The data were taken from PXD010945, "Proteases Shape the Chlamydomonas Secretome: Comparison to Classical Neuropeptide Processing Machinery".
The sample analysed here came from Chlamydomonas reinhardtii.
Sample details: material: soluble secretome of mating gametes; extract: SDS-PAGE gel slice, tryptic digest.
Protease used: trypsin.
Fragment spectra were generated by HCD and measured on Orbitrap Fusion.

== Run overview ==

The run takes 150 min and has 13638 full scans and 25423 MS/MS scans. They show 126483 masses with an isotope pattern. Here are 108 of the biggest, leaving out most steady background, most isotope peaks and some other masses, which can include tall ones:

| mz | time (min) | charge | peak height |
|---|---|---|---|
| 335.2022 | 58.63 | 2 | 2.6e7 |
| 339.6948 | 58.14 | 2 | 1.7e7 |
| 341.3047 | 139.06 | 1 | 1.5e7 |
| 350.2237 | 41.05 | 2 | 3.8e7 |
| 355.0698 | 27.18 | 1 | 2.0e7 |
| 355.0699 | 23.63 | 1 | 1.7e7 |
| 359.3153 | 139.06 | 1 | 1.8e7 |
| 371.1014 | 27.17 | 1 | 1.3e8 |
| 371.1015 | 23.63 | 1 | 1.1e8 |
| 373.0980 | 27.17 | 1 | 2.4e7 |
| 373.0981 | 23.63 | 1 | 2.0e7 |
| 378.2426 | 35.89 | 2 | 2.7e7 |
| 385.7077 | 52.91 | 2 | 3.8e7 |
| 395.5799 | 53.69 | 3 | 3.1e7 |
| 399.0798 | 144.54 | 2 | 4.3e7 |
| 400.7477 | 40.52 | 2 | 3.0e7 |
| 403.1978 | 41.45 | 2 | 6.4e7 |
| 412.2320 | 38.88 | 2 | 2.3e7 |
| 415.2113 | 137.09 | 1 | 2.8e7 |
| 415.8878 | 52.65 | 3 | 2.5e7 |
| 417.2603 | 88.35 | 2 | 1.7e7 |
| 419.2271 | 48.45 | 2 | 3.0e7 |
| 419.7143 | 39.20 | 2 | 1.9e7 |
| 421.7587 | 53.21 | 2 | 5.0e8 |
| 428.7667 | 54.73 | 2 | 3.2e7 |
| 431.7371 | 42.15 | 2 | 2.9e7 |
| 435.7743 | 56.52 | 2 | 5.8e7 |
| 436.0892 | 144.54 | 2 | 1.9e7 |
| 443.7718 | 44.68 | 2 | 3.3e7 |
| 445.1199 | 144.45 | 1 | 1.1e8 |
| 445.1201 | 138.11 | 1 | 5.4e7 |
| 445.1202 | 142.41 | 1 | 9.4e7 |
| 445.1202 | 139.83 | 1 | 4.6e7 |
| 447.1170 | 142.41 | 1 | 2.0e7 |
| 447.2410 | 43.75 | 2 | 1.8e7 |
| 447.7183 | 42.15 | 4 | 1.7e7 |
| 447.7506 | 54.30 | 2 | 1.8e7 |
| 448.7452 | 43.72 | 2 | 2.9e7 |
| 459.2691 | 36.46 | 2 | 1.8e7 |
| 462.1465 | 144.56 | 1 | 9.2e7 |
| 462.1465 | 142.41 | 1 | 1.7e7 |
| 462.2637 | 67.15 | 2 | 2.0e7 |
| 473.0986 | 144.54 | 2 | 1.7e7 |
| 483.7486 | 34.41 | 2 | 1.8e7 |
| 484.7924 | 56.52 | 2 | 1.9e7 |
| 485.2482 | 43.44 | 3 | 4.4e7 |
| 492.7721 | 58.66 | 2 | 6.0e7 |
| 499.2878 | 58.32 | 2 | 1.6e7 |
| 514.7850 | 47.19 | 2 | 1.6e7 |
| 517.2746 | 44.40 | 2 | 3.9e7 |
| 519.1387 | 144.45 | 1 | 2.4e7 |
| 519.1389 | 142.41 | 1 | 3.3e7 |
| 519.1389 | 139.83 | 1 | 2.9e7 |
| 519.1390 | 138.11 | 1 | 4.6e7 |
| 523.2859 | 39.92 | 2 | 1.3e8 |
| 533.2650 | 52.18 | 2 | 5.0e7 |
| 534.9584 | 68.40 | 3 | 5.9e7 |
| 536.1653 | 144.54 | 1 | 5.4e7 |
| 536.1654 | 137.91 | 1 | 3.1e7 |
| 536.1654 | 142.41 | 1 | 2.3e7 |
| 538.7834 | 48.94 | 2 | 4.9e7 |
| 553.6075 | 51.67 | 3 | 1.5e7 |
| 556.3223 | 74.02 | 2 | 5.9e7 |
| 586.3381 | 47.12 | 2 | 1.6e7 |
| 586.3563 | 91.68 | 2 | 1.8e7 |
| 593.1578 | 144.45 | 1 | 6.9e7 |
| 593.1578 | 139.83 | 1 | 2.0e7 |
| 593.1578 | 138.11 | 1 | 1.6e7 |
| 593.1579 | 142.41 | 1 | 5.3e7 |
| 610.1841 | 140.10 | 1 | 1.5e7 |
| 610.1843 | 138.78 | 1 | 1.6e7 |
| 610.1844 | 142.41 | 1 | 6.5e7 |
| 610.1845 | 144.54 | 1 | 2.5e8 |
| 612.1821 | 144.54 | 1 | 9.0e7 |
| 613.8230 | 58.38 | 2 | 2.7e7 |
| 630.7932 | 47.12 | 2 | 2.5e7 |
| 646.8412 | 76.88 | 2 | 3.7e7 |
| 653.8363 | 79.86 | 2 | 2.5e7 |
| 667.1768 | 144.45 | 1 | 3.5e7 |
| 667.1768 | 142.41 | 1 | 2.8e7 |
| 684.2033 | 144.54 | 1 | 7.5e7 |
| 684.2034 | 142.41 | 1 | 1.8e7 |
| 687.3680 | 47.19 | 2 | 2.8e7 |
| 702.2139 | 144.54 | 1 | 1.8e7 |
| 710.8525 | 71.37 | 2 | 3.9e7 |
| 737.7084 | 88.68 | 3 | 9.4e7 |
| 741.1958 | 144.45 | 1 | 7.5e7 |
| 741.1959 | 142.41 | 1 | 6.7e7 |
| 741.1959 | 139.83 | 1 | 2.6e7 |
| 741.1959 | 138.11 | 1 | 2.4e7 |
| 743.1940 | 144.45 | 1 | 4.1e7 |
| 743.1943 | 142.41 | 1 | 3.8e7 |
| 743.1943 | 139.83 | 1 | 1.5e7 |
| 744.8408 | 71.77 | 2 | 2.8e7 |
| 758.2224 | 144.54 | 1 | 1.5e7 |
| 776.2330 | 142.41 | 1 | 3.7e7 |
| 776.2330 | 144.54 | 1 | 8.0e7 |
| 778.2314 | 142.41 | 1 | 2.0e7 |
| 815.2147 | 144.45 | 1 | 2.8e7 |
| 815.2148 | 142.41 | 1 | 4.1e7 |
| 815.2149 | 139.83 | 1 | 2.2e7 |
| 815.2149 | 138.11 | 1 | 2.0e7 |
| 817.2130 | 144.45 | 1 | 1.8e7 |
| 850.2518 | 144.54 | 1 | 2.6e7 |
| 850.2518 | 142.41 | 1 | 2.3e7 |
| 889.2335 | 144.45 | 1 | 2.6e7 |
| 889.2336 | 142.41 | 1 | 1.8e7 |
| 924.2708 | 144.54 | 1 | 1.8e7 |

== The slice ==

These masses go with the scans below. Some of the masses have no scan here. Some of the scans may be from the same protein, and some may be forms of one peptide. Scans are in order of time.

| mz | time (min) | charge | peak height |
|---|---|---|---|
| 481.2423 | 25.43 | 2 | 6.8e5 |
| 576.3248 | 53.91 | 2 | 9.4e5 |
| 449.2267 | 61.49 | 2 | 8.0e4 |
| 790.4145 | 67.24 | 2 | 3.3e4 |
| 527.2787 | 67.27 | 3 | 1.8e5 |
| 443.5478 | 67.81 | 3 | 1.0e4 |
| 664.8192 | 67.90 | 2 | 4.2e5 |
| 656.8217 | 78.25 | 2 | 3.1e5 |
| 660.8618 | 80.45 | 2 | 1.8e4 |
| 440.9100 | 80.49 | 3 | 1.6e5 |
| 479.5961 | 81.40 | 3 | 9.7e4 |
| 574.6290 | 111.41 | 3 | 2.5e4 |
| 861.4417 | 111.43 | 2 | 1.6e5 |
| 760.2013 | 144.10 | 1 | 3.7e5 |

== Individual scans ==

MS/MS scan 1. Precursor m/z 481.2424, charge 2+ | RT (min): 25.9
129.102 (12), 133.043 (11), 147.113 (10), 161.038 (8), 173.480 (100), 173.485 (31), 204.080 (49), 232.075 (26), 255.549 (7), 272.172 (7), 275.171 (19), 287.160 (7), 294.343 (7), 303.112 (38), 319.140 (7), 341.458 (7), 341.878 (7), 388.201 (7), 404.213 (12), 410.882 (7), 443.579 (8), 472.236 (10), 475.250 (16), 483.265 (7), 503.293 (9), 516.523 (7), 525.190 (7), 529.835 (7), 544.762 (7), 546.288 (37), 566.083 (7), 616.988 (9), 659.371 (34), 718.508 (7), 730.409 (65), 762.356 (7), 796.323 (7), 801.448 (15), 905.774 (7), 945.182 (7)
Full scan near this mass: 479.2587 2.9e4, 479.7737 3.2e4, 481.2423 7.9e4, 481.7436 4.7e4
Possible sequences:
1. C[+57.0215]AALAAEGAK | 99%
Source protein: 2-hydroxy-3-oxopropionate reductase (CHLRE_06g278148v5, A0A2K3DP15)
Fragment matches:
129.102 (12) y1-H2O, 133.043 (11) a1, 147.113 (10) y1, 161.038 (8) none, 173.480 (100) none, 173.485 (31) none, 204.080 (49) a2, 232.075 (26) b2, 255.549 (7) none, 272.172 (7) none, 275.171 (19) y3, 287.160 (7) none, 294.343 (7) none, 303.112 (38) b3, 319.140 (7) none, 341.458 (7) none, 341.878 (7) none, 388.201 (7) none, 404.213 (12) y4, 410.882 (7) none, 443.579 (8) none, 472.236 (10) precursor-H2O²⁺, 475.250 (16) y5, 483.265 (7) none, 503.293 (9) none, 516.523 (7) none, 525.190 (7) none, 529.835 (7) none, 544.762 (7) none, 546.288 (37) y6, 566.083 (7) none, 616.988 (9) none, 659.371 (34) y7, 718.508 (7) none, 730.409 (65) y8, 762.356 (7) none, 796.323 (7) none, 801.448 (15) y9, 905.774 (7) none, 945.182 (7) none

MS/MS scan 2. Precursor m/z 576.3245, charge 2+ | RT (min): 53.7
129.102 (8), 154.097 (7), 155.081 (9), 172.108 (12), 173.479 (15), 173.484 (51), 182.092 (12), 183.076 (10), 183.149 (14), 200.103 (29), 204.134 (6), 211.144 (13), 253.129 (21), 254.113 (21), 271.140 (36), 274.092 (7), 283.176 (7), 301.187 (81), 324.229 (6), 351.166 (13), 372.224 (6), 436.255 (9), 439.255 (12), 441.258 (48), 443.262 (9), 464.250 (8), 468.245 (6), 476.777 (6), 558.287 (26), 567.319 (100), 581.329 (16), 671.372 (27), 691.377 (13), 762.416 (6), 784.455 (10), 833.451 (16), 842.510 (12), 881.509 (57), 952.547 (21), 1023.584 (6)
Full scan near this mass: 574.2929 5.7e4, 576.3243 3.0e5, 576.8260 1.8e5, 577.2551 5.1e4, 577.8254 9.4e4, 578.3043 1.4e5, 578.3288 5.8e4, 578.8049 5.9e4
Possible sequences:
1. QAAPLIDAAPGK | 99%
Source protein: 2-hydroxy-3-oxopropionate reductase (CHLRE_06g278148v5, A0A2K3DP15)
Fragment matches:
129.102 (8) y1-H2O, 154.097 (7) none, 155.081 (9) internal-PG, 172.108 (12) a2, 173.479 (15) none, 173.484 (51) none, 182.092 (12) b2-H2O, 183.076 (10) b2-NH3, 183.149 (14) internal-PL-CO, 200.103 (29) b2, 204.134 (6) y2, 211.144 (13) internal-PL, 253.129 (21) b3-H2O, 254.113 (21) b3-NH3, 271.140 (36) b3, 274.092 (7) none, 283.176 (7) y3-H2O, 301.187 (81) y3, 324.229 (6) internal-PLI, 351.166 (13) b4-NH3, 372.224 (6) y4, 436.255 (9) none, 439.255 (12) internal-PLID, 441.258 (48) y9²⁺, 443.262 (9) y5, 464.250 (8) b5-NH3, 468.245 (6) none, 476.777 (6) y10²⁺, 558.287 (26) y6, 567.319 (100) precursor-H2O²⁺, 581.329 (16) internal-PLIDAA, 671.372 (27) y7, 691.377 (13) b7-H2O, 762.416 (6) b8-H2O, 784.455 (10) y8, 833.451 (16) b9-H2O, 842.510 (12) none, 881.509 (57) y9, 952.547 (21) y10, 1023.584 (6) y11

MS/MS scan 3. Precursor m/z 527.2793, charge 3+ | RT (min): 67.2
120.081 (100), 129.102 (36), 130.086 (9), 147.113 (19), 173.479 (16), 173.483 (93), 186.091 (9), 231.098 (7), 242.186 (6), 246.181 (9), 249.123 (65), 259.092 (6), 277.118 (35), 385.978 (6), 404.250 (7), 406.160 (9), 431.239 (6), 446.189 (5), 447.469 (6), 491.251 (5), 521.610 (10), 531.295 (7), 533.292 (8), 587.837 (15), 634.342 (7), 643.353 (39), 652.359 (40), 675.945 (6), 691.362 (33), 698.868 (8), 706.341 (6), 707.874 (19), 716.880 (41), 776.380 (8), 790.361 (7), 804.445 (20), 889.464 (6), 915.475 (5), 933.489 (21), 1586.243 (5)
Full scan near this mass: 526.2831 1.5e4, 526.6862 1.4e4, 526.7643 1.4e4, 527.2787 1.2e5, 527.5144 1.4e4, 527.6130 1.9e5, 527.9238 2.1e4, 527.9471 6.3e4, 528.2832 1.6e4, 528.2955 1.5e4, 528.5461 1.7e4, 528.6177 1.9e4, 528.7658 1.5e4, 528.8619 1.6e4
Possible sequences:
1. FEELKELGTESAVK | 99%
Source protein: Obg-like ATPase 1 (CHLRE_02g104900v5, A8I495)
Fragment matches:
120.081 (100) Imm-F, 129.102 (36) y1-H2O, 130.086 (9) y1-NH3, 147.113 (19) y1, 173.479 (16) none, 173.483 (93) none, 186.091 (9) none, 231.098 (7) internal-TE, 242.186 (6) internal-LK, 246.181 (9) y2, 249.123 (65) a2, 259.092 (6) internal-EE, 277.118 (35) b2, 385.978 (6) none, 404.250 (7) y4, 406.160 (9) b3, 431.239 (6) none, 446.189 (5) none, 447.469 (6) none, 491.251 (5) none, 521.610 (10) none, 531.295 (7) y10²⁺, 533.292 (8) y5, 587.837 (15) y11²⁺, 634.342 (7) y6, 643.353 (39) y12-H2O²⁺, 652.359 (40) y12²⁺, 675.945 (6) none, 691.362 (33) y7, 698.868 (8) none, 706.341 (6) none, 707.874 (19) y13-H2O²⁺, 716.880 (41) y13²⁺, 776.380 (8) b6, 790.361 (7) none, 804.445 (20) y8, 889.464 (6) b7, 915.475 (5) y9-H2O, 933.489 (21) y9, 1586.243 (5) none

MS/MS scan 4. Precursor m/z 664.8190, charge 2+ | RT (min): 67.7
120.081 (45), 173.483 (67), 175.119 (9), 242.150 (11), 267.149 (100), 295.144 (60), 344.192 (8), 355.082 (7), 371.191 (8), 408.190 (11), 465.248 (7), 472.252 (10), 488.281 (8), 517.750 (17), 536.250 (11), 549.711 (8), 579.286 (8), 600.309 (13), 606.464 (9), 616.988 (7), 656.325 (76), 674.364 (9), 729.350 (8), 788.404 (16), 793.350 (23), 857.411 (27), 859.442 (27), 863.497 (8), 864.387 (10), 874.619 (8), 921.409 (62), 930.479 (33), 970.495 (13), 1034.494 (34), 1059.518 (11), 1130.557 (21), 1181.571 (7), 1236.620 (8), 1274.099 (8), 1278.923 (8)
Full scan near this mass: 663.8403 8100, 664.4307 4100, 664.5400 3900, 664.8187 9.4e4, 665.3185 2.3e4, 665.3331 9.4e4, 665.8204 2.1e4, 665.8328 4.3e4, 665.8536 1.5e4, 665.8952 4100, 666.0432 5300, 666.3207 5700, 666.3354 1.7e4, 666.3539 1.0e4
Possible sequences:
1. FFLGAEGAGANM[+15.9949]K | 99%
Source protein: 2-hydroxy-3-oxopropionate reductase (CHLRE_06g278148v5, A0A2K3DP15)
Fragment matches:
120.081 (45) Imm-F, 173.483 (67) none, 175.119 (9) none, 242.150 (11) internal-LGA, 267.149 (100) a2, 295.144 (60) b2, 344.192 (8) y3-CH4SO, 355.082 (7) none, 371.191 (8) internal-LGAE, 408.190 (11) y3, 465.248 (7) b4, 472.252 (10) y5-CH4SO, 488.281 (8) none, 517.750 (17) y11²⁺, 536.250 (11) y5, 549.711 (8) none, 579.286 (8) none, 600.309 (13) y7-CH4SO, 606.464 (9) none, 616.988 (7) none, 656.325 (76) none, 674.364 (9) none, 729.350 (8) y8-CH4SO, 788.404 (16) none, 793.350 (23) y8, 857.411 (27) y10-CH4SO, 859.442 (27) none, 863.497 (8) none, 864.387 (10) y9, 874.619 (8) none, 921.409 (62) y10, 930.479 (33) none, 970.495 (13) y11-CH4SO, 1034.494 (34) y11, 1059.518 (11) none, 1130.557 (21) none, 1181.571 (7) y12, 1236.620 (8) none, 1274.099 (8) none, 1278.923 (8) none
Looks chimeric with: QAAEAANWEALR/2 at m/z 665.33, with y1 175.119, y4 488.281, y5 674.364, y6 788.404, y7 859.442, y8 930.479, y9 1059.518, y10 1130.557

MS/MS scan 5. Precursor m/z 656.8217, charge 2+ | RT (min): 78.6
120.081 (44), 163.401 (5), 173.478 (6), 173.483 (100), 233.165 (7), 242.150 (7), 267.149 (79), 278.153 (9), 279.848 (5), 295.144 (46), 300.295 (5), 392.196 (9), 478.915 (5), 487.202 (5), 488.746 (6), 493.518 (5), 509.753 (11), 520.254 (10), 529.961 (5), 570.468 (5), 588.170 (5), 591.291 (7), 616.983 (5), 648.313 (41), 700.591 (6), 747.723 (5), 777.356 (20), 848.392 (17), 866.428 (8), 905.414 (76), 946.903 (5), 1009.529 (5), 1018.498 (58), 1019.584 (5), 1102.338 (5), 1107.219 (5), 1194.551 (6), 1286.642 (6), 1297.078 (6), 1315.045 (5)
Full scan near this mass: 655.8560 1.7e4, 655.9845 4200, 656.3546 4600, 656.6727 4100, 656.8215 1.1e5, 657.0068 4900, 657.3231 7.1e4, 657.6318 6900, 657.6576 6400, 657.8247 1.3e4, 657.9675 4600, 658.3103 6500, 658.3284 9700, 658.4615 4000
Compared with scan 4, this peptide measures about 15.99 Da lighter. The peaks in common include that scan's b2. Moved by the same mass: scan 4's y3 to 392.196, y5 to 520.254, y8 to 777.356, y9 to 848.392, y10 to 905.414.
Possible sequences:
1. FFLGAEGAGANMK | 99%
Source protein: 2-hydroxy-3-oxopropionate reductase (CHLRE_06g278148v5, A0A2K3DP15)
Fragment matches:
120.081 (44) Imm-F, 163.401 (5) none, 173.478 (6) none, 173.483 (100) none, 233.165 (7) none, 242.150 (7) internal-LGA, 267.149 (79) a2, 278.153 (9) y2, 279.848 (5) none, 295.144 (46) b2, 300.295 (5) none, 392.196 (9) y3, 478.915 (5) none, 487.202 (5) none, 488.746 (6) none, 493.518 (5) none, 509.753 (11) y11²⁺, 520.254 (10) y5, 529.961 (5) none, 570.468 (5) none, 588.170 (5) none, 591.291 (7) y6, 616.983 (5) none, 648.313 (41) y7, 700.591 (6) none, 747.723 (5) none, 777.356 (20) y8, 848.392 (17) y9, 866.428 (8) none, 905.414 (76) y10, 946.903 (5) none, 1009.529 (5) none, 1018.498 (58) y11, 1019.584 (5) none, 1102.338 (5) none, 1107.219 (5) none, 1194.551 (6) none, 1286.642 (6) none, 1297.078 (6) none, 1315.045 (5) none

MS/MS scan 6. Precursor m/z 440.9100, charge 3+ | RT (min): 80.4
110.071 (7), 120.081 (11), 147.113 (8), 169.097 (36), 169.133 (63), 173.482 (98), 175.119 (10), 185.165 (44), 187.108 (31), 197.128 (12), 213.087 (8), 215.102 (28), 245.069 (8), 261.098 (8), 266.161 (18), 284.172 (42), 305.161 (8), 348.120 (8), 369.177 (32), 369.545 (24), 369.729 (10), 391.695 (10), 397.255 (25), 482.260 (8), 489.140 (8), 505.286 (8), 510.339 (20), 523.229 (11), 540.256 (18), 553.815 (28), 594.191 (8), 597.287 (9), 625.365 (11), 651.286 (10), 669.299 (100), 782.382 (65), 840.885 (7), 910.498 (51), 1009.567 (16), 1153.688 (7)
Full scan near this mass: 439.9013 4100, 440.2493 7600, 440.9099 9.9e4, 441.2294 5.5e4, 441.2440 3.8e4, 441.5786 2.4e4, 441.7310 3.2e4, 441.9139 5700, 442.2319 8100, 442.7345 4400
Possible sequences:
1. VDPVGDLDIIHK | 99%
Source protein: Obg-like ATPase 1 (CHLRE_02g104900v5, A8I495)
Fragment matches:
110.071 (7) Imm-H, 120.081 (11) none, 147.113 (8) y1, 169.097 (36) none, 169.133 (63) none, 173.482 (98) none, 175.119 (10) none, 185.165 (44) none, 187.108 (31) a2, 197.128 (12) none, 213.087 (8) none, 215.102 (28) b2, 245.069 (8) none, 261.098 (8) none, 266.161 (18) y2-H2O, 284.172 (42) y2, 305.161 (8) none, 348.120 (8) none, 369.177 (32) internal-DPVG, 369.545 (24) y10³⁺, 369.729 (10) y6²⁺, 391.695 (10) none, 397.255 (25) y3, 482.260 (8) internal-PVGDL, 489.140 (8) none, 505.286 (8) y9²⁺, 510.339 (20) y4, 523.229 (11) none, 540.256 (18) none, 553.815 (28) y10²⁺, 594.191 (8) none, 597.287 (9) internal-PVGDLD, 625.365 (11) y5, 651.286 (10) none, 669.299 (100) none, 782.382 (65) none, 840.885 (7) none, 910.498 (51) y8, 1009.567 (16) y9, 1153.688 (7) none

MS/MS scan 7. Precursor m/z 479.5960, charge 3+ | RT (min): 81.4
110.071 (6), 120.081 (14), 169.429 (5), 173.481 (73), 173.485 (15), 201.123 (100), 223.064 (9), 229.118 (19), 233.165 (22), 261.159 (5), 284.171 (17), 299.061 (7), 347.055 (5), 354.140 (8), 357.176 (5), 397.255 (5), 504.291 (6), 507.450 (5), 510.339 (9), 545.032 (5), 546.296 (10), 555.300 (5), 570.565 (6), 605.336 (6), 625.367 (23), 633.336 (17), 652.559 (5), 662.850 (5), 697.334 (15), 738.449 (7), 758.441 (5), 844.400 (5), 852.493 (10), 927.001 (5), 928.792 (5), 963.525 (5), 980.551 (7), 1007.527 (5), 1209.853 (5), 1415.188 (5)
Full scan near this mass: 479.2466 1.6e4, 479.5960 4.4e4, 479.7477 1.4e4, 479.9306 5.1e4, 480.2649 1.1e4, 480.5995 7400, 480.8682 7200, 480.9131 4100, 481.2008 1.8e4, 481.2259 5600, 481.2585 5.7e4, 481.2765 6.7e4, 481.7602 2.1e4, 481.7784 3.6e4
Possible sequences:
1. DLVEQNIDILHK | 99%
Source protein: AAA+ ATPase domain-containing protein (CHLRE_12g485800v5, A8IL08)
Fragment matches:
110.071 (6) Imm-H, 120.081 (14) none, 169.429 (5) none, 173.481 (73) none, 173.485 (15) none, 201.123 (100) a2, 223.064 (9) none, 229.118 (19) b2, 233.165 (22) none, 261.159 (5) none, 284.171 (17) y2, 299.061 (7) none, 347.055 (5) none, 354.140 (8) none, 357.176 (5) internal-VEQ, 397.255 (5) y3, 504.291 (6) none, 507.450 (5) none, 510.339 (9) y4, 545.032 (5) none, 546.296 (10) y9-H2O²⁺, 555.300 (5) y9²⁺, 570.565 (6) none, 605.336 (6) none, 625.367 (23) y5, 633.336 (17) none, 652.559 (5) none, 662.850 (5) none, 697.334 (15) none, 738.449 (7) y6, 758.441 (5) none, 844.400 (5) none, 852.493 (10) y7, 927.001 (5) none, 928.792 (5) none, 963.525 (5) y8-NH3, 980.551 (7) y8, 1007.527 (5) none, 1209.853 (5) none, 1415.188 (5) none

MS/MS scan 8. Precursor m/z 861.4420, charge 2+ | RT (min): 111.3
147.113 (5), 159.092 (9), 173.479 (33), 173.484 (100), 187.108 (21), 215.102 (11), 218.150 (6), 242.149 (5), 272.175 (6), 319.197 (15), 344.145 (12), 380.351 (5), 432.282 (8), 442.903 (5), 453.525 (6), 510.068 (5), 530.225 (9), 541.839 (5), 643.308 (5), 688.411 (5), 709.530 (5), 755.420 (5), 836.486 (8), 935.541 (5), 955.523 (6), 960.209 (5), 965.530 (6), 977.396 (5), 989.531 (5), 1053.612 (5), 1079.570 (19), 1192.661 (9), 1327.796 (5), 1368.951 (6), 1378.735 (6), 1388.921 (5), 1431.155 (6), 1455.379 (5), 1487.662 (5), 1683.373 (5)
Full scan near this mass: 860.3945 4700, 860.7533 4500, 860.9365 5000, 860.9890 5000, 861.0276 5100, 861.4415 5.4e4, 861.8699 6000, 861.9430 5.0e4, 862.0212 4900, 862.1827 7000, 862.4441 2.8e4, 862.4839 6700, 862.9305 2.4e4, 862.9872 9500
Possible sequences:
1. DVEWLNEYQLLTAK | 99%
Source protein: Obg-like ATPase 1 (CHLRE_02g104900v5, A8I495)
Fragment matches:
147.113 (5) y1, 159.092 (9) Imm-W, 173.479 (33) none, 173.484 (100) none, 187.108 (21) a2, 215.102 (11) b2, 218.150 (6) y2, 242.149 (5) none, 272.175 (6) none, 319.197 (15) y3, 344.145 (12) b3, 380.351 (5) none, 432.282 (8) y4, 442.903 (5) none, 453.525 (6) none, 510.068 (5) none, 530.225 (9) b4, 541.839 (5) none, 643.308 (5) b5, 688.411 (5) none, 709.530 (5) none, 755.420 (5) none, 836.486 (8) y7, 935.541 (5) none, 955.523 (6) none, 960.209 (5) none, 965.530 (6) y8, 977.396 (5) none, 989.531 (5) none, 1053.612 (5) none, 1079.570 (19) y9, 1192.661 (9) y10, 1327.796 (5) none, 1368.951 (6) none, 1378.735 (6) y11, 1388.921 (5) none, 1431.155 (6) none, 1455.379 (5) none, 1487.662 (5) none, 1683.373 (5) none

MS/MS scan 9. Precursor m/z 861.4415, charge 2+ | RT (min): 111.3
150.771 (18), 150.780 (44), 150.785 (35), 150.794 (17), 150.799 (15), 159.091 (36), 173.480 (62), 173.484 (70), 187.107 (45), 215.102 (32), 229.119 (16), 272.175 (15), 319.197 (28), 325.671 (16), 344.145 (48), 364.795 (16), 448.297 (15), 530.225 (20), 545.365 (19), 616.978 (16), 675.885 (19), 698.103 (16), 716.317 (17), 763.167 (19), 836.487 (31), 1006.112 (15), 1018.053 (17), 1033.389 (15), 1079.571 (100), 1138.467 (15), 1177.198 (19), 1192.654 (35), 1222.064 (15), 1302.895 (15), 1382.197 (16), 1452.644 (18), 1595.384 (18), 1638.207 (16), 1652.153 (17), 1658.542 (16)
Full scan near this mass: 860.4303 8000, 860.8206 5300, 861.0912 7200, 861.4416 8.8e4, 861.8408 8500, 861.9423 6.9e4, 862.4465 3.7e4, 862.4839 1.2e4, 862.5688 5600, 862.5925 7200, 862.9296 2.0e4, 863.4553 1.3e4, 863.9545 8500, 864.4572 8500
Same precursor as scan 8 and at about the same time. The peaks in common include that scan's b2, b3, b4, y3, y7, y9 and y10.
Possible sequences:
1. DVEWLNEYQLLTAK | 99%
Source protein: Obg-like ATPase 1 (CHLRE_02g104900v5, A8I495)
Fragment matches:
150.771 (18) none, 150.780 (44) none, 150.785 (35) none, 150.794 (17) none, 150.799 (15) none, 159.091 (36) Imm-W, 173.480 (62) none, 173.484 (70) none, 187.107 (45) a2, 215.102 (32) b2, 229.119 (16) none, 272.175 (15) none, 319.197 (28) y3, 325.671 (16) none, 344.145 (48) b3, 364.795 (16) none, 448.297 (15) none, 530.225 (20) b4, 545.365 (19) y5, 616.978 (16) none, 675.885 (19) none, 698.103 (16) none, 716.317 (17) none, 763.167 (19) none, 836.487 (31) y7, 1006.112 (15) none, 1018.053 (17) none, 1033.389 (15) none, 1079.571 (100) y9, 1138.467 (15) none, 1177.198 (19) none, 1192.654 (35) y10, 1222.064 (15) none, 1302.895 (15) none, 1382.197 (16) none, 1452.644 (18) none, 1595.384 (18) none, 1638.207 (16) none, 1652.153 (17) none, 1658.542 (16) none

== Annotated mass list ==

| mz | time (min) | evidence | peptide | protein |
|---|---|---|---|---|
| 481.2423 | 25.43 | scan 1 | C[+57.0215]AALAAEGAK | 2-hydroxy-3-oxopropionate reductase (A0A2K3DP15) |
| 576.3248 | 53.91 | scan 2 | QAAPLIDAAPGK | 2-hydroxy-3-oxopropionate reductase (A0A2K3DP15) |
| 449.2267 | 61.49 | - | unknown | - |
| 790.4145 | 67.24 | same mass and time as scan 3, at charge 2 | FEELKELGTESAVK | Obg-like ATPase 1 (A8I495) |
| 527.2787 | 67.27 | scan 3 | FEELKELGTESAVK | Obg-like ATPase 1 (A8I495) |
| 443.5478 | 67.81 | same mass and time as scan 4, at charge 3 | FFLGAEGAGANM[+15.9949]K | 2-hydroxy-3-oxopropionate reductase (A0A2K3DP15) |
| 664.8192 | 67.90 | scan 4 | FFLGAEGAGANM[+15.9949]K | 2-hydroxy-3-oxopropionate reductase (A0A2K3DP15) |
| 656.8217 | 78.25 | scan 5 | FFLGAEGAGANMK | 2-hydroxy-3-oxopropionate reductase (A0A2K3DP15) |
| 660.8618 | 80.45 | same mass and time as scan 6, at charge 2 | VDPVGDLDIIHK | Obg-like ATPase 1 (A8I495) |
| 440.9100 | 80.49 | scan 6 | VDPVGDLDIIHK | Obg-like ATPase 1 (A8I495) |
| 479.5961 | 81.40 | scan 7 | DLVEQNIDILHK | AAA+ ATPase domain-containing protein (A8IL08) |
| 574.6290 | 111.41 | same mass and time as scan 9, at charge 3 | DVEWLNEYQLLTAK | Obg-like ATPase 1 (A8I495) |
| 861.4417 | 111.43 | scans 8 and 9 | DVEWLNEYQLLTAK | Obg-like ATPase 1 (A8I495) |
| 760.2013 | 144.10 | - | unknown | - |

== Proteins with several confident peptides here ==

- Scans 1, 2, 4 and 5: 3 peptides of 2-hydroxy-3-oxopropionate reductase (CHLRE_06g278148v5, A0A2K3DP15). These scans cover residues 74-85, 121-130 and 243-255 of its 386 residues.
- Scans 3, 6, 8 and 9: 3 peptides of Obg-like ATPase 1 (CHLRE_02g104900v5, A8I495). These scans cover residues 138-149, 207-220 and 346-359 of its 391 residues.